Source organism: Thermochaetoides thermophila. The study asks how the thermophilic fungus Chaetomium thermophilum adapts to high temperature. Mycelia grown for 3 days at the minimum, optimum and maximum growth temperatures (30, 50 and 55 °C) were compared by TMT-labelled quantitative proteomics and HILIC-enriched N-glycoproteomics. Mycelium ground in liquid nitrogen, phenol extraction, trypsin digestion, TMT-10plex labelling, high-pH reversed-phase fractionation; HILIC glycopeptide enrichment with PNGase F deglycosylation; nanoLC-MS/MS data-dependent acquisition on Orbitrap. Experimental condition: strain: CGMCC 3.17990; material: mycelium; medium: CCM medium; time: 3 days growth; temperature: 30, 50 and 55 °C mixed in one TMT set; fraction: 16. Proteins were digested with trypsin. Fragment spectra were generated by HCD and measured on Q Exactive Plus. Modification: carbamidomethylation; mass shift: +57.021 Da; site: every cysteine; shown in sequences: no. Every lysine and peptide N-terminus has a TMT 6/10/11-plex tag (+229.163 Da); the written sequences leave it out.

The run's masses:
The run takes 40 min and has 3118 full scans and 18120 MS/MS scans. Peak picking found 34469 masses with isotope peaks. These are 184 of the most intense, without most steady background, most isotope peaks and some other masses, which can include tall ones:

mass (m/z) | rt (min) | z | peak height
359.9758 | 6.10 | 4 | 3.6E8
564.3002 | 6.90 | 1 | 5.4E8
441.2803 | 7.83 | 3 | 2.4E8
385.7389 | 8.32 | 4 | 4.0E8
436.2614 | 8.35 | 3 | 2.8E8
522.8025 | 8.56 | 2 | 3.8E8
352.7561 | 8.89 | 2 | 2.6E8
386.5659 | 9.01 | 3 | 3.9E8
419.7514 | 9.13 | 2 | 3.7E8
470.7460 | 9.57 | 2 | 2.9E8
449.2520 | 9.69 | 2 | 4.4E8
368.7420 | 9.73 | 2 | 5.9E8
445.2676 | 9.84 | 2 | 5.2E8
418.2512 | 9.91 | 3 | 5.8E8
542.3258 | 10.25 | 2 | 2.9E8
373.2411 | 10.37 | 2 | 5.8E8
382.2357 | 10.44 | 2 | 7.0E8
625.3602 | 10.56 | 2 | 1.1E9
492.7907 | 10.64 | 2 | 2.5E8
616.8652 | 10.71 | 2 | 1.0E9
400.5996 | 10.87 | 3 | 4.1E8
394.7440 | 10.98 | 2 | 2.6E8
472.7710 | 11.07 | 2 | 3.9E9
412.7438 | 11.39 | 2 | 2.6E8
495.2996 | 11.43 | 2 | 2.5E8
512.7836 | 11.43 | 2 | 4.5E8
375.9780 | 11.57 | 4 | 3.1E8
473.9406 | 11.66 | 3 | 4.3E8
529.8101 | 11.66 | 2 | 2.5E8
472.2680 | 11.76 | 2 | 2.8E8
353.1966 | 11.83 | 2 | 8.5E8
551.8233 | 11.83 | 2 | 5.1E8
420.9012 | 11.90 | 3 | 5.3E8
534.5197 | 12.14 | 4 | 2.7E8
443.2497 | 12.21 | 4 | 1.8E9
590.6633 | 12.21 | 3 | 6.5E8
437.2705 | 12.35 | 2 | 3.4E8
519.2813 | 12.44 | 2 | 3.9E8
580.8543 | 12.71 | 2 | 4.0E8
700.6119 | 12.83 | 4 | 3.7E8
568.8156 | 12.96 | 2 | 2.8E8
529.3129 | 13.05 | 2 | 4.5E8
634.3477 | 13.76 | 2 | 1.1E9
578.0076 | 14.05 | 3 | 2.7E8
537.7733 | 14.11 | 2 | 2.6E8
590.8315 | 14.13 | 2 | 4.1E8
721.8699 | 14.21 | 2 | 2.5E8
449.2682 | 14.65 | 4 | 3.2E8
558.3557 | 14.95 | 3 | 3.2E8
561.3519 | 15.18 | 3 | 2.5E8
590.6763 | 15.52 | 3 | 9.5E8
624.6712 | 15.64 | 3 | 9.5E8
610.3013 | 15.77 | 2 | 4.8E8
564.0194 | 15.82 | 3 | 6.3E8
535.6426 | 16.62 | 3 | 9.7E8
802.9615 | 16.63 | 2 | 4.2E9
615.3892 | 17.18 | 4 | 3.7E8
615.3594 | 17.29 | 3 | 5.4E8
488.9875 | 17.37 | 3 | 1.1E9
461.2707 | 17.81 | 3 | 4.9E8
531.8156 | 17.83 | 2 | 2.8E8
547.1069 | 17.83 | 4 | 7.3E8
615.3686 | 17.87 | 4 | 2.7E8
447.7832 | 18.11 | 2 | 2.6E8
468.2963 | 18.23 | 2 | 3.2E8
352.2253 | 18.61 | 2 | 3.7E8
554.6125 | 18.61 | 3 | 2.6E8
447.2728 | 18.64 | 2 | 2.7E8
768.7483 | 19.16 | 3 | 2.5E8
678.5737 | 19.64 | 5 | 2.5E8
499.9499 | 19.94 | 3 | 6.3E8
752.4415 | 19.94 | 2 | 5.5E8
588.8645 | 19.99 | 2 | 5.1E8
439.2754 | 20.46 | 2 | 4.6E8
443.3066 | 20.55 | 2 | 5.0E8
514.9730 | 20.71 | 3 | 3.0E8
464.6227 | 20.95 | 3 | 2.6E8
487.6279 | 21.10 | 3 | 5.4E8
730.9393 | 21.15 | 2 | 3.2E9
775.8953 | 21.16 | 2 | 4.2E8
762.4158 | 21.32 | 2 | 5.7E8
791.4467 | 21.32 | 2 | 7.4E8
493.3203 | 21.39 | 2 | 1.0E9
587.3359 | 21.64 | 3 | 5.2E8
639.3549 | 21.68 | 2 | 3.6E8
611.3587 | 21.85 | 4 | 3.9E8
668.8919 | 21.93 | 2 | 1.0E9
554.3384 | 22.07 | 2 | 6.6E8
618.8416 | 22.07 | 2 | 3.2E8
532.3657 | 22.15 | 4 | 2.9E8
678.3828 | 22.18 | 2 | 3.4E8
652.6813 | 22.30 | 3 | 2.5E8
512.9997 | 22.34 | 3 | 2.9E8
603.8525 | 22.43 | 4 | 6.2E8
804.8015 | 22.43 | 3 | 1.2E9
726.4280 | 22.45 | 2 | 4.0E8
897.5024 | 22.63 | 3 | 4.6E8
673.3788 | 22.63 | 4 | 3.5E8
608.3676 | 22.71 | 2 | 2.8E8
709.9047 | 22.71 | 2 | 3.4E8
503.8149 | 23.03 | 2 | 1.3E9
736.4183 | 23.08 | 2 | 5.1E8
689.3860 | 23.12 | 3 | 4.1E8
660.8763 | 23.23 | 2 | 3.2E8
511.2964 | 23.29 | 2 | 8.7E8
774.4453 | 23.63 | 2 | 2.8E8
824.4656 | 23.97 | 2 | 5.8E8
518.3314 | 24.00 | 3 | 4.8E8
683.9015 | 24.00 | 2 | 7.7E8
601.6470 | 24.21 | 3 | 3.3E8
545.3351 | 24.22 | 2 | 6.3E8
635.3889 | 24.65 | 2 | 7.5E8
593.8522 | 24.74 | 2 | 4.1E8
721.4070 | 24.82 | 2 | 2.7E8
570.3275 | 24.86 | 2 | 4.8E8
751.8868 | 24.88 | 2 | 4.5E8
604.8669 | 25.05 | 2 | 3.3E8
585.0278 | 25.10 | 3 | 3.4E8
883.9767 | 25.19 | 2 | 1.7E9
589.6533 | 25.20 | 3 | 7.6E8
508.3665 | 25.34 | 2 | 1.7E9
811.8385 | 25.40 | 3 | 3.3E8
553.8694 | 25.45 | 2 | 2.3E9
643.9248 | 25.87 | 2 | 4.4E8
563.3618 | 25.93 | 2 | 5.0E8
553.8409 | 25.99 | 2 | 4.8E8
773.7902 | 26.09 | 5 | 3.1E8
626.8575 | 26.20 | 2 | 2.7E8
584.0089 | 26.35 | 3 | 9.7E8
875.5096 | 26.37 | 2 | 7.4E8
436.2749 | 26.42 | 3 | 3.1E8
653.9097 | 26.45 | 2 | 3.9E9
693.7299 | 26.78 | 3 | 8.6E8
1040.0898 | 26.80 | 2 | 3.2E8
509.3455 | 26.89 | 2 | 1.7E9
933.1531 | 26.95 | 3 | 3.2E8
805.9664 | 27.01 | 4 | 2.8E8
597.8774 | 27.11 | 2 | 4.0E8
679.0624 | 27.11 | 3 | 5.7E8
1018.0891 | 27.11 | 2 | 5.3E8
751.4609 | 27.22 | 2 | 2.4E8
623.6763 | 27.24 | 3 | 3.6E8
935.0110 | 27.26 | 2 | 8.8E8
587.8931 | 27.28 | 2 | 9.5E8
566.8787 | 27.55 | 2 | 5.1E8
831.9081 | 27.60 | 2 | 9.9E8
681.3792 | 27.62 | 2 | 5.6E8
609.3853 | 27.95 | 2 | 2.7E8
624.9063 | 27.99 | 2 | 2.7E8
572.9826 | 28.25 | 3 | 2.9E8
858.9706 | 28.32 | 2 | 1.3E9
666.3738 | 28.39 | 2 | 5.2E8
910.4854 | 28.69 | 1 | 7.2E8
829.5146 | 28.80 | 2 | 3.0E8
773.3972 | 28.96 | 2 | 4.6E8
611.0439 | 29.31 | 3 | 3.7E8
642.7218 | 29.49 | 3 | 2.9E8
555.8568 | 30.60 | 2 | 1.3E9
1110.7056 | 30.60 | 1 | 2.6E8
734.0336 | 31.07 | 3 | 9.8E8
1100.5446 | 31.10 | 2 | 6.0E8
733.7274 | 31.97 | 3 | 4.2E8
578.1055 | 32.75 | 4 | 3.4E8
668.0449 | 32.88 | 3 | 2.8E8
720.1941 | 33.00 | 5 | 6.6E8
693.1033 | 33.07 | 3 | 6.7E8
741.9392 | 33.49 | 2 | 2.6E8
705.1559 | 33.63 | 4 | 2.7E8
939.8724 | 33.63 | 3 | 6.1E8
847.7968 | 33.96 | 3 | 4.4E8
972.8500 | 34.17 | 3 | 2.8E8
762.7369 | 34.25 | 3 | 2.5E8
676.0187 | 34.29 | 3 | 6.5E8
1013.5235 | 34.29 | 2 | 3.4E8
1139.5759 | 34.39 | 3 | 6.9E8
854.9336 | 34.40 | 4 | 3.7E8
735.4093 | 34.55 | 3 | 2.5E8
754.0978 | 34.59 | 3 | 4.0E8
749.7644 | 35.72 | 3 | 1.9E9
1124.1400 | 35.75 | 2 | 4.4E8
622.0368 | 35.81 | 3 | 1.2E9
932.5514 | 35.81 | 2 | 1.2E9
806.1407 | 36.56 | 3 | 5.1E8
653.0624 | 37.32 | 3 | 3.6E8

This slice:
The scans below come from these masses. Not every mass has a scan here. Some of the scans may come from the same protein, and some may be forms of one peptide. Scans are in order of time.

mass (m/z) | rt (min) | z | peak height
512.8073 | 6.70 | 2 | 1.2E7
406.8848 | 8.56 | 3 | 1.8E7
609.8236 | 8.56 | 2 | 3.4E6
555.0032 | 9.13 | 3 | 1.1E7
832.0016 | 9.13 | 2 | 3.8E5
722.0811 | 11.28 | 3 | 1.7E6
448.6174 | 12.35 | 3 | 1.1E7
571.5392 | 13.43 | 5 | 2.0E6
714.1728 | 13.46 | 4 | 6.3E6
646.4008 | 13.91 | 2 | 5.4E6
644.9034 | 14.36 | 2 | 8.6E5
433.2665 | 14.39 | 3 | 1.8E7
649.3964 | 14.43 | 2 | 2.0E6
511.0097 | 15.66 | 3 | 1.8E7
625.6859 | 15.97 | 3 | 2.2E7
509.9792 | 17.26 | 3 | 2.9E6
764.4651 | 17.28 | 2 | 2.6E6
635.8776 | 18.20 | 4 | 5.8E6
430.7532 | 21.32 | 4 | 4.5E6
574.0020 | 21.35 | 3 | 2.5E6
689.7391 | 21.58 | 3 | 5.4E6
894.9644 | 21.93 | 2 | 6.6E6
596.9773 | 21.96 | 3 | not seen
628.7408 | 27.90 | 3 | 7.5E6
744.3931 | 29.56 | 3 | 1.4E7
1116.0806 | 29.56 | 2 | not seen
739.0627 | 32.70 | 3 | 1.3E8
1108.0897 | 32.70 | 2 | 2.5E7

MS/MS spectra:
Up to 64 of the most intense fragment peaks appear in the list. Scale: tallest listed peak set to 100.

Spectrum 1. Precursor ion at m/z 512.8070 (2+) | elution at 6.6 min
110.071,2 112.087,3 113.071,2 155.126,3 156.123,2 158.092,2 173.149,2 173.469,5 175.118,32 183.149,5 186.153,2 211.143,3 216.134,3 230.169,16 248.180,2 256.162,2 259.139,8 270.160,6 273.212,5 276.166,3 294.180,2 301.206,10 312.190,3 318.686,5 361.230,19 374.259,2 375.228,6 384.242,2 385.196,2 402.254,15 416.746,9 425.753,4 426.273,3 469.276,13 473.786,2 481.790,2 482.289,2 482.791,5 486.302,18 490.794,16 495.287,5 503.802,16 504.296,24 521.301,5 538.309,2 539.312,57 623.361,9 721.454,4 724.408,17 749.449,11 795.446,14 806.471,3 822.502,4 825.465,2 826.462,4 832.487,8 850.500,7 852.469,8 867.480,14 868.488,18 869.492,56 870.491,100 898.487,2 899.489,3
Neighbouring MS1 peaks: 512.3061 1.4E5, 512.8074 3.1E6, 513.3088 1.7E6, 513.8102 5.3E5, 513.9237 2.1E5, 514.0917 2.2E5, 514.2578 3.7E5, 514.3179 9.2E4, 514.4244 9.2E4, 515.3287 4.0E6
Ion assignments: 175.118 = y1 +R, 276.166 = y2 +T, 486.302 = y4 +PL, 623.361 = y5 +H, 724.408 = y6 +T, 301.206 = b1 +A, 402.254 = b2 +T, 539.312 = b3 +H, 318.686 = b4++ +P, 749.449 = b5 +L, 375.228 = b5++, 850.500 = b6 +T, 425.753 = b6++, 158.092 = y1-NH3, 259.139 = y2-NH3, 469.276 = y4-NH3, 384.242 = b2-H2O, 521.301 = b3-H2O, 832.487 = b6-H2O, 416.746 = b6-H2O++, 273.212 = a1, 374.259 = a2, 721.454 = a5, 822.502 = a6, 503.802 = prec-H2O++, 504.296 = prec-NH3++, 183.149 = internal-PL-CO, 211.143 = internal-PL, 294.180 = internal-PLT-H2O, 312.190 = internal-PLT, 110.071 = imm. H, 112.087 = imm. R-NH3, 230.169 = whole tag
ID: ATHPLTR (0.99)

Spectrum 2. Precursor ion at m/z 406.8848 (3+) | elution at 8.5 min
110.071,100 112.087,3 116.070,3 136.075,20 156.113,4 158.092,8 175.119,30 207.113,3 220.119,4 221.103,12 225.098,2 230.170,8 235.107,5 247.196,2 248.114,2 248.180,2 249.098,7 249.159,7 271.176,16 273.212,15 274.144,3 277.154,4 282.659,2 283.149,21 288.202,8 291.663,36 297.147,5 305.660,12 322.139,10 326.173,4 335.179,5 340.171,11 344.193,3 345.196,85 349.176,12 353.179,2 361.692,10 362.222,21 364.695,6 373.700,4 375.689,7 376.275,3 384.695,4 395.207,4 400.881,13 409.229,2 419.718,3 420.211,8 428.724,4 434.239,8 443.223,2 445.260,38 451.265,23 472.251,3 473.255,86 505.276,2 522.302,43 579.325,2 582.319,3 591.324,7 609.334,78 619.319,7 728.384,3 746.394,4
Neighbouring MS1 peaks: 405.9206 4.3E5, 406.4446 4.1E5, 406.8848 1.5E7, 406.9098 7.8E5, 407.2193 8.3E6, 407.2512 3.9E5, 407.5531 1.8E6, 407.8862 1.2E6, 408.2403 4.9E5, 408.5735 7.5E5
Ion assignments: 175.119 = y1 +R, 288.202 = y2 +L, 451.265 = y3 +Y, 522.302 = y4 +A, 609.334 = y5 +S, 746.394 = y6 +H, 373.700 = y6++, 345.196 = b1 +D, 473.255 = b2 +Q, 305.660 = b3++ +H, 349.176 = b4++ +S, 384.695 = b5++ +A, 158.092 = y1-NH3, 271.176 = y2-NH3, 434.239 = y3-NH3, 505.276 = y4-NH3, 591.324 = y5-H2O, 728.384 = y6-H2O, 364.695 = y6-H2O++, 428.724 = y7-H2O++, 297.147 = b3-NH3++, 340.171 = b4-H2O++, 375.689 = b5-H2O++, 445.260 = a2, 582.319 = a3, 400.881 = prec-H2O+++, 207.113 = internal-AY-CO, 225.098 = internal-HS, 235.107 = internal-AY, 249.159 = internal-YL-CO, 277.154 = internal-YL, 322.139 = internal-SAY, 110.071 = imm. H, 112.087 = imm. R-NH3, 136.075 = imm. Y, 230.170 = whole tag
ID: DQHSAYLR (0.99)

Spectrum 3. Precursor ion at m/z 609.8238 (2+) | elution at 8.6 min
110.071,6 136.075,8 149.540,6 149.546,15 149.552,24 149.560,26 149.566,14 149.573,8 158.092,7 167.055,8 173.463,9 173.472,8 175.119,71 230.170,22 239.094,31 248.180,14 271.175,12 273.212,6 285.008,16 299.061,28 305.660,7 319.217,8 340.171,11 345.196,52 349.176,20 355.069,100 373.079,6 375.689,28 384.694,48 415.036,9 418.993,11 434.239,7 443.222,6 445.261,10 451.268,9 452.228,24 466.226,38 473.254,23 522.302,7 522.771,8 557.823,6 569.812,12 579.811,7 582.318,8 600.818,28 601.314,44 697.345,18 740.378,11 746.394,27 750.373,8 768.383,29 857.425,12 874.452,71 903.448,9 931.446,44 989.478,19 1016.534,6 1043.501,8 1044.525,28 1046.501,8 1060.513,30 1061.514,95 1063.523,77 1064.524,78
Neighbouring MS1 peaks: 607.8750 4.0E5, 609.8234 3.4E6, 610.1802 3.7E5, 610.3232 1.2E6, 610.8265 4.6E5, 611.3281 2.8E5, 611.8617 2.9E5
The same neutral mass as scan 2, in a different charge state and at about the same time. The peaks in common include that scan's b1, b2, b4++, b5++, y1, y3, y4 and y6.
Ion assignments: 175.119 = y1 +R, 451.268 = y3 +YL, 522.302 = y4 +A, 746.394 = y6 +HS, 874.452 = y7 +Q, 345.196 = b1 +D, 473.254 = b2 +Q, 697.345 = b4 +HS, 349.176 = b4++, 768.383 = b5 +A, 384.694 = b5++, 931.446 = b6 +Y, 466.226 = b6++, 1044.525 = b7 +L, 522.771 = b7++, 158.092 = y1-NH3, 271.175 = y2-NH3, 434.239 = y3-NH3, 857.425 = y7-NH3, 340.171 = b4-H2O++, 750.373 = b5-H2O, 375.689 = b5-H2O++, 445.261 = a2, 582.318 = a3, 903.448 = a6, 1016.534 = a7, 600.818 = prec-H2O++, 601.314 = prec-NH3++, 110.071 = imm. H, 136.075 = imm. Y, 230.170 = whole tag
ID: DQHSAYLR (0.98)

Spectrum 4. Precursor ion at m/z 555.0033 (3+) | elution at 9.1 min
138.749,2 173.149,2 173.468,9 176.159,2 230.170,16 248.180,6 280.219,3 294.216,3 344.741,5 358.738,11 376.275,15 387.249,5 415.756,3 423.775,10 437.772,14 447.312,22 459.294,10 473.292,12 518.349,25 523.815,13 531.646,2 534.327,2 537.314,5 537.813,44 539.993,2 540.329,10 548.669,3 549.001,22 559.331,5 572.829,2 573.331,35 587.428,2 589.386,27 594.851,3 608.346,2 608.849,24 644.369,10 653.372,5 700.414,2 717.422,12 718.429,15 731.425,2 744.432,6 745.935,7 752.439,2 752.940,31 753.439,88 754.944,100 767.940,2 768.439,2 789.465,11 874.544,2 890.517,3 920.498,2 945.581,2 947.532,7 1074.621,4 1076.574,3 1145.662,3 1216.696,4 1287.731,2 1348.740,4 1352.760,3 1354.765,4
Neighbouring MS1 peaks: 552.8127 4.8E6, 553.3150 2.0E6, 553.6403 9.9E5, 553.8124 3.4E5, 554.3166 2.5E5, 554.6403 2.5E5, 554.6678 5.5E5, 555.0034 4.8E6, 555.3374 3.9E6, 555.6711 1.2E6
Ion assignments: 376.275 = y1 +K, 447.312 = y2 +A, 518.349 = y3 +A, 589.386 = y4 +A, 718.429 = y5 +E, 789.465 = y6 +A, 890.517 = y7 +T, 947.532 = y8 +G, 1076.574 = y9 +E, 587.428 = b1 +K, 294.216 = b1++, 358.738 = b2++ +E, 387.249 = b3++ +G, 874.544 = b4 +T, 437.772 = b4++, 945.581 = b5 +A, 473.292 = b5++, 1074.621 = b6 +E, 537.813 = b6++, 1145.662 = b7 +A, 573.331 = b7++, 1216.696 = b8 +A, 608.849 = b8++, 1287.731 = b9 +A, 644.369 = b9++, 700.414 = y5-H2O, 549.001 = prec-H2O+++, 230.170 = whole tag
ID: KEGTAEAAAK (0.99)

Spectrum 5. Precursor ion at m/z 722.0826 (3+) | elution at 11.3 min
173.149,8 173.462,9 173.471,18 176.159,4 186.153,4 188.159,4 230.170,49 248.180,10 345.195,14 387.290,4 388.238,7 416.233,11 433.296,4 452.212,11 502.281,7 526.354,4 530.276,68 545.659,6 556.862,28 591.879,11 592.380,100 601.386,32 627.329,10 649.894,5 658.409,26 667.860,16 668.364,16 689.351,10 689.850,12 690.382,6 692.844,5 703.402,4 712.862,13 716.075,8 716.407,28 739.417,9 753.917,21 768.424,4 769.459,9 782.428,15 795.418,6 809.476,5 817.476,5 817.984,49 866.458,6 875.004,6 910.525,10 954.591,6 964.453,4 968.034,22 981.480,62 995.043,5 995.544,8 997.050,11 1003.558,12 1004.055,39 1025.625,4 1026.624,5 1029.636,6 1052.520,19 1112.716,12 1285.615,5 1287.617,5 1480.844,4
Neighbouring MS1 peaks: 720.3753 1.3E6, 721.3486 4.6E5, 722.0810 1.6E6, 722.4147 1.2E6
Ion assignments: nothing assigned
ID: no confident match

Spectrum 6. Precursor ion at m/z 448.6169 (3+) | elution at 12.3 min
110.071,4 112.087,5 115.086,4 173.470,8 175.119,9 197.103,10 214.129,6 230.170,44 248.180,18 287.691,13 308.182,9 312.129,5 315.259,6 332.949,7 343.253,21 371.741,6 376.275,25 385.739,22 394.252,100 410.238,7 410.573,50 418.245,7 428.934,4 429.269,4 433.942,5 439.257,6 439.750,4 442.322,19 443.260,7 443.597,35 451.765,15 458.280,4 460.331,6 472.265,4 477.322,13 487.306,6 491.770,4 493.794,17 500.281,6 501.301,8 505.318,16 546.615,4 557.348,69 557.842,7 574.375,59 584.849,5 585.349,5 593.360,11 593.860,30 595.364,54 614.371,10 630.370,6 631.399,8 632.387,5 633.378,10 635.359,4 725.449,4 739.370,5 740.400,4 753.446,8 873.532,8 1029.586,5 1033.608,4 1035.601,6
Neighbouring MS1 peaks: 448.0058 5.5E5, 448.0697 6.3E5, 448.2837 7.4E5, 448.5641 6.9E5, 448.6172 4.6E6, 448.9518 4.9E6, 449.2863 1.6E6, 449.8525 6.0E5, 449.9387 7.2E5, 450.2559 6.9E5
Ion assignments: 376.275 = y1 +K, 477.322 = y2 +T, 574.375 = y3 +P, 287.691 = y3++, 394.252 = y5++ +GR, 451.765 = y6++ +N[Deamidated], 501.301 = y7++ +V, 343.253 = b1 +L, 442.322 = b2 +V, 557.348 = b3 +N[Deamidated], 614.371 = b4 +G, 385.739 = b5++ +R, 753.446 = b5-NH3, 315.259 = a1, 214.129 = internal-GR, 112.087 = imm. R-NH3, 230.170 = whole tag
ID: LVN[Deamidated]GRPTK (0.99)

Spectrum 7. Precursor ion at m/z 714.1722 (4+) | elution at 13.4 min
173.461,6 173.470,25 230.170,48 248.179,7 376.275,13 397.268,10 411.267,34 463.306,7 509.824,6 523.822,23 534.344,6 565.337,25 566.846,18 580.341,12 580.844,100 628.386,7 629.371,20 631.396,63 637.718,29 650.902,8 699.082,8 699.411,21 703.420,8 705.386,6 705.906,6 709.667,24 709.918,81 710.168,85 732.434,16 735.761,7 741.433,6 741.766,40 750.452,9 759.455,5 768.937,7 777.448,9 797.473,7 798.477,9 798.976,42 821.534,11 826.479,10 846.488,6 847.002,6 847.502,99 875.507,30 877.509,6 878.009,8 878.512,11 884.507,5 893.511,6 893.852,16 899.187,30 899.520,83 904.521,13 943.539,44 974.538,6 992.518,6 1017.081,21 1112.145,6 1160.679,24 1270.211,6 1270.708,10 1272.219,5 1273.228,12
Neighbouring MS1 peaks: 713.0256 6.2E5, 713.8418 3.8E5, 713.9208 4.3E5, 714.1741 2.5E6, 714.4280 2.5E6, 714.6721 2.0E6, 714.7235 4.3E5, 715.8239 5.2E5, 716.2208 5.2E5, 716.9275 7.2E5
Ion assignments: 376.275 = y1 +K, 463.306 = y2 +S, 534.344 = y3 +A, 631.396 = y4 +P, 759.455 = y5 +Q, 846.488 = y6 +S, 943.539 = y7 +P, 650.902 = y8++ +K, 750.452 = y10++ +AQ, 798.976 = y11++ +P, 847.502 = y12++ +P, 565.337 = y12+++, 904.521 = y13++ +N, 1017.081 = y15++ +PQ, 797.473 = y16+++ +K, 826.479 = y17+++ +S, 821.534 = b3 +FSK, 411.267 = b3++, 523.822 = b5++ +PQ, 1160.679 = b6 +N, 580.844 = b6++, 629.371 = b7++ +P, 777.448 = b10++ +PAQ, 637.718 = b11+++ +K, 699.082 = b13+++ +PS, 1112.145 = b14++ +Q, 741.766 = b14+++, 768.937 = b10-NH3++, 709.667 = prec-H2O++++, 709.918 = prec-NH3++++, 230.170 = whole tag, 710.168 = prec-NH3++++ iso1
ID: FSKPQNPPAQKPSQPASK (0.99)

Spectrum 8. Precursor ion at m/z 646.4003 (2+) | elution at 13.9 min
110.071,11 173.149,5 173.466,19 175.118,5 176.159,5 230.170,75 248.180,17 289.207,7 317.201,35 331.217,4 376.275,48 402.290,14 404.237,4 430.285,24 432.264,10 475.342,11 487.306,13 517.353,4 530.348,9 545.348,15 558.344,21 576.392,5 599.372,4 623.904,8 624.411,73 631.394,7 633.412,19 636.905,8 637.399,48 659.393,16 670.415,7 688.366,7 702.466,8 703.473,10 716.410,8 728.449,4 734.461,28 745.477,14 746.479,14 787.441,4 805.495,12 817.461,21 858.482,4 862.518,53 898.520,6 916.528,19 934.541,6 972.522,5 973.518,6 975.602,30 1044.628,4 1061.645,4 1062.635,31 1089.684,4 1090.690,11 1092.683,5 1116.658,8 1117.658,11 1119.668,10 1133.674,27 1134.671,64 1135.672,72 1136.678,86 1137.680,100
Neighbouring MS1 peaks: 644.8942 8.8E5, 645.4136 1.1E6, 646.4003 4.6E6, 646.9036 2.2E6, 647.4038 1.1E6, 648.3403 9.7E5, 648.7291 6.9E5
Ion assignments: 376.275 = y1 +K, 475.342 = y2 +V, 576.392 = y3 +T, 633.412 = y4 +G, 734.461 = y5 +T, 805.495 = y6 +A, 862.518 = y7 +G, 975.602 = y8 +I, 317.201 = b1 +S, 430.285 = b2 +I, 487.306 = b3 +G, 558.344 = b4 +A, 659.393 = b5 +T, 716.410 = b6 +G, 817.461 = b7 +T, 916.528 = b8 +V, 898.520 = b8-H2O, 289.207 = a1, 402.290 = a2, 530.348 = a4, 631.394 = a5, 637.399 = prec-H2O++, 230.170 = whole tag
ID: SIGATGTVK (0.99)

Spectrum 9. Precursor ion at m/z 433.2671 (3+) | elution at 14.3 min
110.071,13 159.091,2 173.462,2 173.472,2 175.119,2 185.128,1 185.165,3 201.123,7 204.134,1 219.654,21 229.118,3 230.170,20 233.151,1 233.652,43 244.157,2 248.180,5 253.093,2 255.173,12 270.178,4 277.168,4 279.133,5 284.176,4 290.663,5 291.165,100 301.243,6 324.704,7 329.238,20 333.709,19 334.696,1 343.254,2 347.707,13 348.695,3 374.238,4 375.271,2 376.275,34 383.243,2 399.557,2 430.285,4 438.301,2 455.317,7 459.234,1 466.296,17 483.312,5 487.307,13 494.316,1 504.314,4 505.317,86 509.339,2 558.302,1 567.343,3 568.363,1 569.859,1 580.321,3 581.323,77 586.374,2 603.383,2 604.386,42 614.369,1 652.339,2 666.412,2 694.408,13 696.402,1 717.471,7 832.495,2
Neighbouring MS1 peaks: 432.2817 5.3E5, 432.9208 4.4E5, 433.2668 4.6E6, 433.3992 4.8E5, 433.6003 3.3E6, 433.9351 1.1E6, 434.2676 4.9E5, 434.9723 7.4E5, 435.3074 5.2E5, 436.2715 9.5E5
Ion assignments: 376.275 = y1 +K, 505.317 = y2 +E, 604.386 = y3 +V, 717.471 = y4 +L, 832.495 = y5 +D, 329.238 = b1 +V, 466.296 = b2 +H, 233.652 = b2++, 581.323 = b3 +D, 291.165 = b3++, 694.408 = b4 +L, 347.707 = b4++, 487.307 = y2-H2O, 244.157 = y2-H2O++, 586.374 = y3-H2O, 301.243 = a1, 438.301 = a2, 666.412 = a4, 201.123 = internal-DL-CO, 229.118 = internal-DL, 253.093 = internal-HD, 110.071 = imm. H, 230.170 = whole tag
ID: VHDLVEK (0.99)

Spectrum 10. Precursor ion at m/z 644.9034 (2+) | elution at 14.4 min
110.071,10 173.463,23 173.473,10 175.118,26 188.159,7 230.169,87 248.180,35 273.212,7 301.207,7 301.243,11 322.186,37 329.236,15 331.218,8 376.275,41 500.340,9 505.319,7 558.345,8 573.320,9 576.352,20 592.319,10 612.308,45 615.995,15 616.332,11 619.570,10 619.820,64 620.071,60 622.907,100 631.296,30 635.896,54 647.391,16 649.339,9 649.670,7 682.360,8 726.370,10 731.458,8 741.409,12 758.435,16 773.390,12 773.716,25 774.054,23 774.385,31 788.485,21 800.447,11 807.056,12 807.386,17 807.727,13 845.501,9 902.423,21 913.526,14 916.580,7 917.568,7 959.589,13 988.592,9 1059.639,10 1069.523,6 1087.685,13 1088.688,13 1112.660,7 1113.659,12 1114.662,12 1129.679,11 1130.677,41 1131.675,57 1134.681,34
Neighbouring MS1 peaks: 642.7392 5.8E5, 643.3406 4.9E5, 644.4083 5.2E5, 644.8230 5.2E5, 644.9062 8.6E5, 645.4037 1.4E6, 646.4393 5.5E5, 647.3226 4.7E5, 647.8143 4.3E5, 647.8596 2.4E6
Ion assignments: 376.275 = y1 +K, 731.458 = y4 +NQI, 845.501 = y5 +N, 331.218 = b1 +T, 558.345 = b3 +LN, 800.447 = b5 +NQ, 913.526 = b6 +I, 635.896 = prec-H2O++, 230.169 = whole tag
ID: TLNNQIK (0.90)

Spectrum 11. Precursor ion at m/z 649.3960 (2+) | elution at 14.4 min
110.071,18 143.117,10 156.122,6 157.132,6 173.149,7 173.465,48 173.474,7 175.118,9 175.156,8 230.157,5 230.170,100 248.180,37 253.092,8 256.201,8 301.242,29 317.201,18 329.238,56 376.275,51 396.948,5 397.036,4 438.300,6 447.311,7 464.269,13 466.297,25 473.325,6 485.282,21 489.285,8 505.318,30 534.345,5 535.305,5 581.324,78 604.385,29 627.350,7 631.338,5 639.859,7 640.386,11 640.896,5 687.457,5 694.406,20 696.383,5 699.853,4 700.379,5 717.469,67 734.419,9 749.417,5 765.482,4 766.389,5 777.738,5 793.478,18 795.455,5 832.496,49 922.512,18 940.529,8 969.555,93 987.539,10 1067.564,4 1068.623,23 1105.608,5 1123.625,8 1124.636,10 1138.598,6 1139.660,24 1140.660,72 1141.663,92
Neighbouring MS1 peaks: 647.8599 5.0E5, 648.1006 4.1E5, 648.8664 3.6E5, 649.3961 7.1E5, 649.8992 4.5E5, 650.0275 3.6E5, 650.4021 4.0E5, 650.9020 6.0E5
The same neutral mass as scan 9, at another charge and at about the same time. Shared peaks include that scan's b2, b3, b4, y1, y2, y3, y4 and y5.
Ion assignments: 376.275 = y1 +K, 505.318 = y2 +E, 604.385 = y3 +V, 717.469 = y4 +L, 832.496 = y5 +D, 969.555 = y6 +H, 485.282 = y6++, 329.238 = b1 +V, 466.297 = b2 +H, 581.324 = b3 +D, 694.406 = b4 +L, 793.478 = b5 +V, 922.512 = b6 +E, 301.242 = a1, 438.300 = a2, 765.482 = a5, 640.386 = prec-H2O++, 253.092 = internal-HD, 110.071 = imm. H, 230.170 = whole tag
ID: VHDLVEK (0.99)

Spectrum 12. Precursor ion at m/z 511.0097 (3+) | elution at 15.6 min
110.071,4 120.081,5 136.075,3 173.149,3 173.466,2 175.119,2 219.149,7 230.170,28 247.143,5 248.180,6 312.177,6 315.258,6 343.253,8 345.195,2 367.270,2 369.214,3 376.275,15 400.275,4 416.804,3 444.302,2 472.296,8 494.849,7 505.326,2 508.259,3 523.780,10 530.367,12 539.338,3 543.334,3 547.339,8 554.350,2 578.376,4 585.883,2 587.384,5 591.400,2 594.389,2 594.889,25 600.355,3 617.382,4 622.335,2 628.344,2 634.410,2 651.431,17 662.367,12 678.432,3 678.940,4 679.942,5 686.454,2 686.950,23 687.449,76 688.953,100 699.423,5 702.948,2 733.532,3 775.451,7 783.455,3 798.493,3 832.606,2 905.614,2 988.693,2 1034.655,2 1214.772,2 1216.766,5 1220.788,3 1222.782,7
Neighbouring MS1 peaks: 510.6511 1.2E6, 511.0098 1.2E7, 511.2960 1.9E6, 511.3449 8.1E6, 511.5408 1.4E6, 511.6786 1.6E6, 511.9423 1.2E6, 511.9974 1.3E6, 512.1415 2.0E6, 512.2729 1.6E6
Ion assignments: 376.275 = y1 +K, 733.532 = y2 +K, 367.270 = y2++, 832.606 = y3 +V, 416.804 = y3++, 988.693 = y5 +GV, 494.849 = y5++, 530.367 = y6++ +A, 594.889 = y7++ +E, 343.253 = b1 +I, 472.296 = b2 +E, 543.334 = b3 +A, 600.355 = b4 +G, 699.423 = b5 +V, 798.493 = b6 +V, 578.376 = b7++ +K, 585.883 = y7-H2O++, 315.258 = a1, 444.302 = a2, 230.170 = whole tag
ID: IEAGVVKK (0.99)

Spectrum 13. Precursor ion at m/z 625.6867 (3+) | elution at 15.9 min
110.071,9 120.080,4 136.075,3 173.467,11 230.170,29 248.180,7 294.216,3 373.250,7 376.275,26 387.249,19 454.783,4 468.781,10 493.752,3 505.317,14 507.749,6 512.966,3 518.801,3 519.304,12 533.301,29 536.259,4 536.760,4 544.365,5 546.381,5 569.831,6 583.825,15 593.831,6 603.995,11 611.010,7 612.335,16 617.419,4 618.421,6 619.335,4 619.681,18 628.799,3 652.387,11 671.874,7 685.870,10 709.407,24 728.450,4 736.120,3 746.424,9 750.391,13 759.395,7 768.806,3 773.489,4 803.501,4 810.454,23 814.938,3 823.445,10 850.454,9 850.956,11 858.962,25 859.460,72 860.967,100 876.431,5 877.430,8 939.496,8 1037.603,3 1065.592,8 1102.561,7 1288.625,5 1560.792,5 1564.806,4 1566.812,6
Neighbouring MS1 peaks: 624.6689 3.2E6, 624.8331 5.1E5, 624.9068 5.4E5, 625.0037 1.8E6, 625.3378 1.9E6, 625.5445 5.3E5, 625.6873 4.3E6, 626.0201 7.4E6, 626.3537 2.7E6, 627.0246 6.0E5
Ion assignments: 376.275 = y1 +K, 505.317 = y2 +E, 652.387 = y3 +F, 709.407 = y4 +G, 810.454 = y5 +T, 939.496 = y6 +E, 1102.561 = y7 +Y, 1288.625 = y9 +GE, 294.216 = b1++ +K, 773.489 = b3 +GE, 387.249 = b3++, 468.781 = b4++ +Y, 1065.592 = b5 +E, 533.301 = b5++, 583.825 = b6++ +T, 612.335 = b7++ +G, 685.870 = b8++ +F, 750.391 = b9++ +E, 1037.603 = a5, 619.681 = prec-H2O+++, 120.080 = imm. F, 136.075 = imm. Y, 230.170 = whole tag
ID: KGEYETGFEK (0.99)

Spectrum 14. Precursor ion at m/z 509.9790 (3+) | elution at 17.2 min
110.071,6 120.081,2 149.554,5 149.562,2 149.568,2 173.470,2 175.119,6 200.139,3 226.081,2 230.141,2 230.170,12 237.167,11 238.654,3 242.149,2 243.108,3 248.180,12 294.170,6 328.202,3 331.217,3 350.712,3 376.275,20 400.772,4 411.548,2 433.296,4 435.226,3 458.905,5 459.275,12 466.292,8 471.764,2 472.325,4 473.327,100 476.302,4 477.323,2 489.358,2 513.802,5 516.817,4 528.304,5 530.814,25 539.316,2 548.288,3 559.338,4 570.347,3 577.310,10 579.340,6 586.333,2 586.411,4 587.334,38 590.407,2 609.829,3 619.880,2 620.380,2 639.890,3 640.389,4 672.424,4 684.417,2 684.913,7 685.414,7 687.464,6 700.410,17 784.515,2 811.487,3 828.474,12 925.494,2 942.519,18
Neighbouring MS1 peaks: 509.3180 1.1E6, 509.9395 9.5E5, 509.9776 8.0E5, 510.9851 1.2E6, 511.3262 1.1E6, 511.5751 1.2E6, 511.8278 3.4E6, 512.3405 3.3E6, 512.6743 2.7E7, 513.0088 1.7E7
Ion assignments: 376.275 = y1 +K, 473.327 = y2 +P, 237.167 = y2++, 586.411 = y3 +L, 331.217 = b1 +T, 459.275 = b2 +Q, 587.334 = b3 +Q, 700.410 = b4 +L, 828.474 = b5 +Q, 942.519 = b6 +N, 811.487 = y5-NH3, 925.494 = b6-NH3, 559.338 = a3, 672.424 = a4, 242.149 = internal-QL, 243.108 = internal-QN, 230.170 = whole tag
ID: TQQLQNLPK (0.99)

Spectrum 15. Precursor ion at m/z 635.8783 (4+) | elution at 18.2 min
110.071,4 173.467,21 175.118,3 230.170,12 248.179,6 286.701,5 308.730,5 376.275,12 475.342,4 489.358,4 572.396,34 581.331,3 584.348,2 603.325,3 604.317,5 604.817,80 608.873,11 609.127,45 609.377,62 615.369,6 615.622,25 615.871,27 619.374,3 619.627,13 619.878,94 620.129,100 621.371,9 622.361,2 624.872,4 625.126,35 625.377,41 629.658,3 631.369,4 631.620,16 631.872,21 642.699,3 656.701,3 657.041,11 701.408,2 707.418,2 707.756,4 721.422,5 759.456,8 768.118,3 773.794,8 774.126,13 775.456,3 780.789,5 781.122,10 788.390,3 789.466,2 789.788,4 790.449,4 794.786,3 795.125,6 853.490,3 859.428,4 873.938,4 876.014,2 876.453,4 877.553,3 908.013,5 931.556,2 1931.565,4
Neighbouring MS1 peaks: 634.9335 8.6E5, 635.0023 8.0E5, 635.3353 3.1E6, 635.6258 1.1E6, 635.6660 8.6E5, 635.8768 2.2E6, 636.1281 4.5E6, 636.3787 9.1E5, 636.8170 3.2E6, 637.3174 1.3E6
Ion assignments: nothing assigned
ID: unidentified

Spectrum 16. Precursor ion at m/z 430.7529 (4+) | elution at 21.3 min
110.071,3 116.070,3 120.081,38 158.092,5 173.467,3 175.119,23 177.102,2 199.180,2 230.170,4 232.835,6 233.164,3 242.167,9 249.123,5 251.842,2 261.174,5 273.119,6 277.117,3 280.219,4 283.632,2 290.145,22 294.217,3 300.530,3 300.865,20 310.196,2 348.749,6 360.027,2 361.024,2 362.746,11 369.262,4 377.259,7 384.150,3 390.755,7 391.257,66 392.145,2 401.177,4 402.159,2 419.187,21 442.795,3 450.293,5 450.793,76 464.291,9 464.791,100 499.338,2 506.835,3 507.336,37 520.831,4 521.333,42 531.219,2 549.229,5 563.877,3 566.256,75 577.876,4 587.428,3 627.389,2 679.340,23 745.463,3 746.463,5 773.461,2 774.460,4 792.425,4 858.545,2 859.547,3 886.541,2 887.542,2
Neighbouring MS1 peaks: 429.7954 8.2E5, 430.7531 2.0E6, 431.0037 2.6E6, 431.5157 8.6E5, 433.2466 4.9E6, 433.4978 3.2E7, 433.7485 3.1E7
Ion assignments: 175.119 = y1 +R, 290.145 = y2 +D, 419.187 = y3 +E, 566.256 = y4 +F, 283.632 = y4++, 679.340 = y5 +I, 792.425 = y6 +L, 587.428 = b1 +K, 294.217 = b1++, 362.746 = b2++ +H, 242.167 = b2+++, 391.257 = b3++ +G, 261.174 = b3+++, 464.791 = b4++ +F, 310.196 = b4+++, 521.333 = b5++ +L, 577.876 = b6++ +I, 158.092 = y1-NH3, 273.119 = y2-NH3, 401.177 = y3-H2O, 402.159 = y3-NH3, 549.229 = y4-NH3, 249.123 = internal-FE-CO, 277.117 = internal-FE, 392.145 = internal-FED, 110.071 = imm. H, 120.081 = imm. F, 230.170 = whole tag
ID: KHGFLIFEDR (0.99)

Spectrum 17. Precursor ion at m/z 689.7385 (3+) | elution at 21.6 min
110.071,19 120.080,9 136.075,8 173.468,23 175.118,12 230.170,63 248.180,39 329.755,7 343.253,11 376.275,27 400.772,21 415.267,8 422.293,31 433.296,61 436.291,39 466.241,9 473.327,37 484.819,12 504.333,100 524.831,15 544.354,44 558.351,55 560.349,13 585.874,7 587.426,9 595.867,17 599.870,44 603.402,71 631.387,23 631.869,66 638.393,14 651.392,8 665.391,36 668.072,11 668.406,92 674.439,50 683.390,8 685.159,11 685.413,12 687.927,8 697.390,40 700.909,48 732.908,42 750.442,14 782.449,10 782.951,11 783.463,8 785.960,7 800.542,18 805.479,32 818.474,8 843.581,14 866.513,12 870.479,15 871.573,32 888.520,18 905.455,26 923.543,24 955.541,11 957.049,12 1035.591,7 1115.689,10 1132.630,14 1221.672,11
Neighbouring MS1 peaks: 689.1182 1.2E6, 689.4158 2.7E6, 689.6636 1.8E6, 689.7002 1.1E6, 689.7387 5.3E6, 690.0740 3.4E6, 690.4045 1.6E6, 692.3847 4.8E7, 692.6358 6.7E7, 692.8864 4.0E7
Ion assignments: 376.275 = y1 +K, 433.296 = y2 +G, 504.333 = y3 +A, 603.402 = y4 +V, 674.439 = y5 +A, 805.479 = y6 +M, 587.426 = b1 +K, 800.542 = b3 +VN, 400.772 = b3++, 871.573 = b4 +A, 436.291 = b4++, 484.819 = b5++ +P, 1115.689 = b6 +F, 558.351 = b6++, 631.869 = b7++ +M[Oxidation], 697.390 = b8++ +M, 732.908 = b9++ +A, 782.449 = b10++ +V, 888.520 = y7-CH4SO, 1035.591 = y8-CH4SO, 1132.630 = y9-CH4SO, 843.581 = a4, 668.406 = prec-CH4SO+++, 120.080 = imm. F, 230.170 = whole tag, 782.951 = b10++ iso1
ID: KVNAPFM[Oxidation]MAVAGK (0.99)

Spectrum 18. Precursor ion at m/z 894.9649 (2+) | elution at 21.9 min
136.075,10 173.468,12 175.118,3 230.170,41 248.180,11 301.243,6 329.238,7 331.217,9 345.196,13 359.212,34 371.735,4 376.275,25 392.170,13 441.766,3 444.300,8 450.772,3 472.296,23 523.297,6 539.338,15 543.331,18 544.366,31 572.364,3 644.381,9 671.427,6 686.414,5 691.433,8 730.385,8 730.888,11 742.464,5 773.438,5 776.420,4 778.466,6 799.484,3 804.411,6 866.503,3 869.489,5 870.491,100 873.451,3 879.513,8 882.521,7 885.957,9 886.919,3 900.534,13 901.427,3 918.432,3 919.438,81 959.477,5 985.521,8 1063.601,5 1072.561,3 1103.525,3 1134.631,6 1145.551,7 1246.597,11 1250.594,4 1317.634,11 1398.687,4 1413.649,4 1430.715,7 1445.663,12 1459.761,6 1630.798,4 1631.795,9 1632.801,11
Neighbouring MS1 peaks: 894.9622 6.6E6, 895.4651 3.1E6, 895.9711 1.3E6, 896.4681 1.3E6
Ion assignments: 376.275 = y1 +K, 539.338 = y2 +Y, 773.438 = y4 +SF, 870.491 = y5 +P, 985.521 = y6 +D, 1145.551 = y7 +C, 1246.597 = y8 +T, 1317.634 = y9 +A, 1430.715 = y10 +I, 359.212 = b1 +E, 472.296 = b2 +I, 543.331 = b3 +A, 644.381 = b4 +T, 804.411 = b5 +C, 919.438 = b6 +D, 1103.525 = b8 +PS, 1250.594 = b9 +F, 1413.649 = b10 +Y, 901.427 = b6-H2O, 331.217 = a1, 444.300 = a2, 776.420 = a5, 885.957 = prec-H2O++, 136.075 = imm. Y, 230.170 = whole tag
ID: EIATCDPSFYK (0.99)

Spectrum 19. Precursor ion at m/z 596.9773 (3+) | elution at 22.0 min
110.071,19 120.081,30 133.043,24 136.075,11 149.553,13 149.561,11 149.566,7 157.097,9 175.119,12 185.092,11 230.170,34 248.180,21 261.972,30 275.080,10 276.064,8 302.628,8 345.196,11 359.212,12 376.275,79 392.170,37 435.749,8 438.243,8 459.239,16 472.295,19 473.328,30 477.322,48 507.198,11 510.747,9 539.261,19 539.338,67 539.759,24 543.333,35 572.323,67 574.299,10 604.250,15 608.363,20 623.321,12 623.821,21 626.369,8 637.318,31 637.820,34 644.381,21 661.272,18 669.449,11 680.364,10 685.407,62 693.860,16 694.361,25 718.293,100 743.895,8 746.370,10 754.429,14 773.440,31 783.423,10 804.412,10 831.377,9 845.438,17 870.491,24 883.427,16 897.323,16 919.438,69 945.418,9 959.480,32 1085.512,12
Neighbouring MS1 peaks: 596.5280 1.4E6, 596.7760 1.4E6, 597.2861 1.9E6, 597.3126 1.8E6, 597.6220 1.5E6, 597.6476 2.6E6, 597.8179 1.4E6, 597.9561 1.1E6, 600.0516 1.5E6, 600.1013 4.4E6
The same neutral mass as scan 18, in a different charge state and at about the same time. Shared peaks include scan 18's b3, b4, b5, b6, y1, y2, y4 and y5.
Ion assignments: 376.275 = y1 +K, 539.338 = y2 +Y, 773.440 = y4 +SF, 870.491 = y5 +P, 435.749 = y5++, 359.212 = b1 +E, 472.295 = b2 +I, 543.333 = b3 +A, 644.381 = b4 +T, 804.412 = b5 +C, 919.438 = b6 +D, 626.369 = b4-H2O, 1085.512 = b8-H2O, 120.081 = imm. F, 133.043 = imm. C(cam), 136.075 = imm. Y, 230.170 = whole tag
ID: EIATCDPSFYK (0.99)

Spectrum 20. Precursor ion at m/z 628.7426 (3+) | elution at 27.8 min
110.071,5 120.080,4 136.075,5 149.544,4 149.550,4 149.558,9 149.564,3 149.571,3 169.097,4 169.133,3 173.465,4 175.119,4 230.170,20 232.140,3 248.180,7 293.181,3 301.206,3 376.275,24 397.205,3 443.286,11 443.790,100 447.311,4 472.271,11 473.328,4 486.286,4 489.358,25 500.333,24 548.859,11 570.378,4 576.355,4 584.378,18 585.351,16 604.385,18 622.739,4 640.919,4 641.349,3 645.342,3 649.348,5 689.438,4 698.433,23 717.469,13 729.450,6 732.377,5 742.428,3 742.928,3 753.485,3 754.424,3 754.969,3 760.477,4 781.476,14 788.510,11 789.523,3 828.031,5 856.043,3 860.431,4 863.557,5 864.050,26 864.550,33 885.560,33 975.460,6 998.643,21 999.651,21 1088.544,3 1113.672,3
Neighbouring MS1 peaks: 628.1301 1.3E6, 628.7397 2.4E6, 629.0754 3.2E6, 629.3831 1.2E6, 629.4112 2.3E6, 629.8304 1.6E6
Ion assignments: 376.275 = y1 +K, 489.358 = y2 +L, 604.385 = y3 +D, 717.469 = y4 +L, 788.510 = y5 +A, 885.560 = y6 +P, 443.286 = y6++, 998.643 = y7 +L, 1113.672 = y8 +D, 301.206 = b1 +A, 443.790 = b4++ +KLD, 999.651 = b5 +L, 500.333 = b5++, 548.859 = b6++ +P, 584.378 = b7++ +A, 640.919 = b8++ +L, 698.433 = b9++ +D, 754.969 = b10++ +L, 622.739 = prec-H2O+++, 169.097 = internal-PA, 397.205 = internal-DLPA, 230.170 = whole tag
ID: AKLDLPALDLK (0.99)

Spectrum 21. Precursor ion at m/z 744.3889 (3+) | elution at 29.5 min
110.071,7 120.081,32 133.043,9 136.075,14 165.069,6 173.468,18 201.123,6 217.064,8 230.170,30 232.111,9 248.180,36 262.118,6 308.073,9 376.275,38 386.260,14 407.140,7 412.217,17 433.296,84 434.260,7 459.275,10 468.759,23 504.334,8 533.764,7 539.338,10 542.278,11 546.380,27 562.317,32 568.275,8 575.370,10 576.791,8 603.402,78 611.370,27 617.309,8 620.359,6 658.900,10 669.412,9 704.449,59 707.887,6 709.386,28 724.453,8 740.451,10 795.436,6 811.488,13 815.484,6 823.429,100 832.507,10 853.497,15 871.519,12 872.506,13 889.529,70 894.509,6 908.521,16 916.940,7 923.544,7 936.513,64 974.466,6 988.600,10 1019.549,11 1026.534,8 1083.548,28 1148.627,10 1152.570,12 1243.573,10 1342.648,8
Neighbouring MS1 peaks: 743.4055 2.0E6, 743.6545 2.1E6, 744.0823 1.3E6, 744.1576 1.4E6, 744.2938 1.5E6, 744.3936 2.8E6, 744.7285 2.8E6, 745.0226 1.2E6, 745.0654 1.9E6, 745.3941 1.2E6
Ion assignments: 376.275 = y1 +K, 433.296 = y2 +G, 546.380 = y3 +L, 603.402 = y4 +G, 704.449 = y5 +T, 832.507 = y6 +Q, 889.529 = y7 +G, 988.600 = y8 +V, 1148.627 = y9 +C, 434.260 = b2 +GF, 562.317 = b3 +Q, 709.386 = b4 +F, 823.429 = b5 +N, 936.513 = b6 +I, 1083.548 = b7 +M[Oxidation], 1243.573 = b8 +C, 1342.648 = b9 +V, 815.484 = y6-NH3, 871.519 = y7-H2O, 872.506 = y7-NH3, 1019.549 = b7-CH4SO, 795.436 = a5, 908.521 = a6, 262.118 = internal-FN, 308.073 = internal-M[Oxidation]C, 407.140 = internal-M[Oxidation]CV, 120.081 = imm. F, 133.043 = imm. C(cam), 230.170 = whole tag
ID: GFQFNIM[Oxidation]CVGQTGLGK (0.90)

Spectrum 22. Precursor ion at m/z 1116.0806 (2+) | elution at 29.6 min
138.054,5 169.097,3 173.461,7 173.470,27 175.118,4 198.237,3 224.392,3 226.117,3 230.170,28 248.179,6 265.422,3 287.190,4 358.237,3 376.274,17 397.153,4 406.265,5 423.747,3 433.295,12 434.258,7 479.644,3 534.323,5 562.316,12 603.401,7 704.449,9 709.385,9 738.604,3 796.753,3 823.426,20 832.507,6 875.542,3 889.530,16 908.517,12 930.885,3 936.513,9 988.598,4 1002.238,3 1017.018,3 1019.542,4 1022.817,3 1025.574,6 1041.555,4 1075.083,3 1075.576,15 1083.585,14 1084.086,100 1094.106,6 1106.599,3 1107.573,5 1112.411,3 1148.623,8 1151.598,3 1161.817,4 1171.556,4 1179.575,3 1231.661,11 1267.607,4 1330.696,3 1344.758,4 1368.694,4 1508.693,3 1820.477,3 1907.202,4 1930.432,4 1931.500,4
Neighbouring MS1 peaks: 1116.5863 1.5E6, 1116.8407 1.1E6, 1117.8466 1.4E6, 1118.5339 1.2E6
Same neutral mass as scan 21, at another charge and at about the same time. Shared peaks include that scan's y1, y2, y4, y5, y6, y7, y8 and y9.
Ion assignments: 376.274 = y1 +K, 433.295 = y2 +G, 603.401 = y4 +GL, 704.449 = y5 +T, 832.507 = y6 +Q, 889.530 = y7 +G, 988.598 = y8 +V, 1148.623 = y9 +C, 287.190 = b1 +G, 434.258 = b2 +F, 562.316 = b3 +Q, 709.385 = b4 +F, 823.426 = b5 +N, 936.513 = b6 +I, 1231.661 = y10-CH4SO, 1019.542 = b7-CH4SO, 1179.575 = b8-CH4SO, 406.265 = a2, 534.323 = a3, 908.517 = a6, 1084.086 = prec-CH4SO++, 1107.573 = prec-NH3++, 230.170 = whole tag
ID: GFQFNIM[Oxidation]CVGQTGLGK (0.90)

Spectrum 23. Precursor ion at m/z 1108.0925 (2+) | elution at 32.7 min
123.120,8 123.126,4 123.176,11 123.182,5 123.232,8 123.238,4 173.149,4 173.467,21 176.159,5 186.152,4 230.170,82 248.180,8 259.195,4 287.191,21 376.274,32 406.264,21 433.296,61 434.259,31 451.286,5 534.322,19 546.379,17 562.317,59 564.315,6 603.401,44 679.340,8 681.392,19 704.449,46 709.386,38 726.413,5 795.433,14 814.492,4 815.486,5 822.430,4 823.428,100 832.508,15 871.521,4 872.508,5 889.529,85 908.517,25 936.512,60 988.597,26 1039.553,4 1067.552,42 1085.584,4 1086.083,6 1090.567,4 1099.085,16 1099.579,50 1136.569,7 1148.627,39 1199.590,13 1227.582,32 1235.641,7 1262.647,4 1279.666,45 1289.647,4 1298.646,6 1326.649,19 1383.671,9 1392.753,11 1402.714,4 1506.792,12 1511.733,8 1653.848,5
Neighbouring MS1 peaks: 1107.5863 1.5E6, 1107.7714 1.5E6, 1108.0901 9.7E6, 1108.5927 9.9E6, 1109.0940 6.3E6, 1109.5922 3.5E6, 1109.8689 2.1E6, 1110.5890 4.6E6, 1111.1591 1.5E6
Compared with scan 21, this peptide measures about 15.97 Da lighter. Recurring here: that scan's y2, y3, y4, y5, y6, y7, y8 and y9. Moved by the same mass: scan 21's b7 to 1067.552, b8 to 1227.582, b9 to 1326.649.
Ion assignments: 376.274 = y1 +K, 433.296 = y2 +G, 546.379 = y3 +L, 603.401 = y4 +G, 704.449 = y5 +T, 832.508 = y6 +Q, 889.529 = y7 +G, 988.597 = y8 +V, 1148.627 = y9 +C, 1279.666 = y10 +M, 1392.753 = y11 +I, 1506.792 = y12 +N, 1653.848 = y13 +F, 287.191 = b1 +G, 434.259 = b2 +F, 562.317 = b3 +Q, 709.386 = b4 +F, 823.428 = b5 +N, 936.512 = b6 +I, 1067.552 = b7 +M, 1227.582 = b8 +C, 1326.649 = b9 +V, 1383.671 = b10 +G, 1511.733 = b11 +Q, 814.492 = y6-H2O, 815.486 = y6-NH3, 871.521 = y7-H2O, 872.508 = y7-NH3, 1262.647 = y10-NH3, 259.195 = a1, 406.264 = a2, 534.322 = a3, 681.392 = a4, 795.433 = a5, 908.517 = a6, 1039.553 = a7, 1199.590 = a8, 1099.085 = prec-H2O++, 1099.579 = prec-NH3++, 230.170 = whole tag
ID: GFQFNIMCVGQTGLGK (0.99)

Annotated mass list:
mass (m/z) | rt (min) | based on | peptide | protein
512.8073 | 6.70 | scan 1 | ATHPLTR | Orotidine 5'-phosphate decarboxylase (G0RYJ1)
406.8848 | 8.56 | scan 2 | DQHSAYLR | Putative GTP binding protein (G0RZ49)
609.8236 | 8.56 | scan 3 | DQHSAYLR | Putative GTP binding protein (G0RZ49)
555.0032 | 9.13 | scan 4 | KEGTAEAAAK | Elongation factor 1-alpha (G0SAK6)
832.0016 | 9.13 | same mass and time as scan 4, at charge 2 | KEGTAEAAAK | Elongation factor 1-alpha (G0SAK6)
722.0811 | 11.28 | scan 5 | unassigned | -
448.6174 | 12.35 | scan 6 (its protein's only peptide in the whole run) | LVN[Deamidated]GRPTK | Translocon-associated protein subunit alpha (G0SGC8) (rests on one peptide)
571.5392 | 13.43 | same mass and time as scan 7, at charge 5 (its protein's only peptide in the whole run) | FSKPQNPPAQKPSQPASK | Mitochondrial import inner membrane translocase subunit TIM50 (G0SI68) (rests on one peptide)
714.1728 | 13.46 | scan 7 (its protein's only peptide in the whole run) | FSKPQNPPAQKPSQPASK | Mitochondrial import inner membrane translocase subunit TIM50 (G0SI68) (rests on one peptide)
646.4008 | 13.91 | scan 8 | SIGATGTVK | Elongation factor 1-alpha (G0SAK6)
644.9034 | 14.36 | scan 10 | TLNNQIK | Putative GTP binding protein (G0RZ49)
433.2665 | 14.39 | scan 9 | VHDLVEK | leucine--tRNA ligase (G0SGU5)
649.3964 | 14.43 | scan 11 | VHDLVEK | leucine--tRNA ligase (G0SGU5)
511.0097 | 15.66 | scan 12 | IEAGVVKK | Elongation factor 1-alpha (G0SAK6)
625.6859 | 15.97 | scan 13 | KGEYETGFEK | Elongation factor 1-alpha (G0SAK6)
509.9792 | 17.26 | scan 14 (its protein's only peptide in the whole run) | TQQLQNLPK | Cyclin-like domain-containing protein (G0S8N0) (rests on one peptide)
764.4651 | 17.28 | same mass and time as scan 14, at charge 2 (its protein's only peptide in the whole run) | TQQLQNLPK | Cyclin-like domain-containing protein (G0S8N0) (rests on one peptide)
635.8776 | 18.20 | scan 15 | unassigned | -
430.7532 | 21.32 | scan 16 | KHGFLIFEDR | Orotidine 5'-phosphate decarboxylase (G0RYJ1)
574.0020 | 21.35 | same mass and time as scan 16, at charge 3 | KHGFLIFEDR | Orotidine 5'-phosphate decarboxylase (G0RYJ1)
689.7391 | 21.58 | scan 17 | KVNAPFM[Oxidation]MAVAGK | Elongation factor 1-alpha (G0SAK6)
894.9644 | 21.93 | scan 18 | EIATCDPSFYK | leucine--tRNA ligase (G0SGU5)
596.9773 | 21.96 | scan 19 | EIATCDPSFYK | leucine--tRNA ligase (G0SGU5)
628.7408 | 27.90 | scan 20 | AKLDLPALDLK | leucine--tRNA ligase (G0SGU5)
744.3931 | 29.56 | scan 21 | GFQFNIM[Oxidation]CVGQTGLGK | Putative GTP binding protein (G0RZ49)
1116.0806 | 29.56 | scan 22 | GFQFNIM[Oxidation]CVGQTGLGK | Putative GTP binding protein (G0RZ49)
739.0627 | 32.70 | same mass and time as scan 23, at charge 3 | GFQFNIMCVGQTGLGK | Putative GTP binding protein (G0RZ49)
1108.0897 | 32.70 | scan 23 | GFQFNIMCVGQTGLGK | Putative GTP binding protein (G0RZ49)

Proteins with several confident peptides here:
- Scans 1 and 16: 2 peptides of Orotidine 5'-phosphate decarboxylase (CTHT_0006880, G0RYJ1, Chaetomium thermophilum). These scans cover residues 20-26 and 93-102 of its 369 residues.
- Scans 2, 3, 10, 21, 22 and 23: 3 peptides of Putative GTP binding protein (CTHT_0001700, G0RZ49, Chaetomium thermophilum). These scans cover residues 32-47, 121-128 and 222-228 of its 343 residues.
- Scans 4, 8, 12, 13 and 17: 5 peptides of Elongation factor 1-alpha (CTHT_0042620, G0SAK6, Chaetomium thermophilum). These scans cover residues 170-178, 212-221, 402-411, 514-526 and 538-545 of its 718 residues.
- Scans 9, 11, 18, 19 and 20: 3 peptides of leucine--tRNA ligase (CTHT_0067600, G0SGU5, Chaetomium thermophilum). These scans cover residues 43-53, 164-174 and 731-737 of its 941 residues.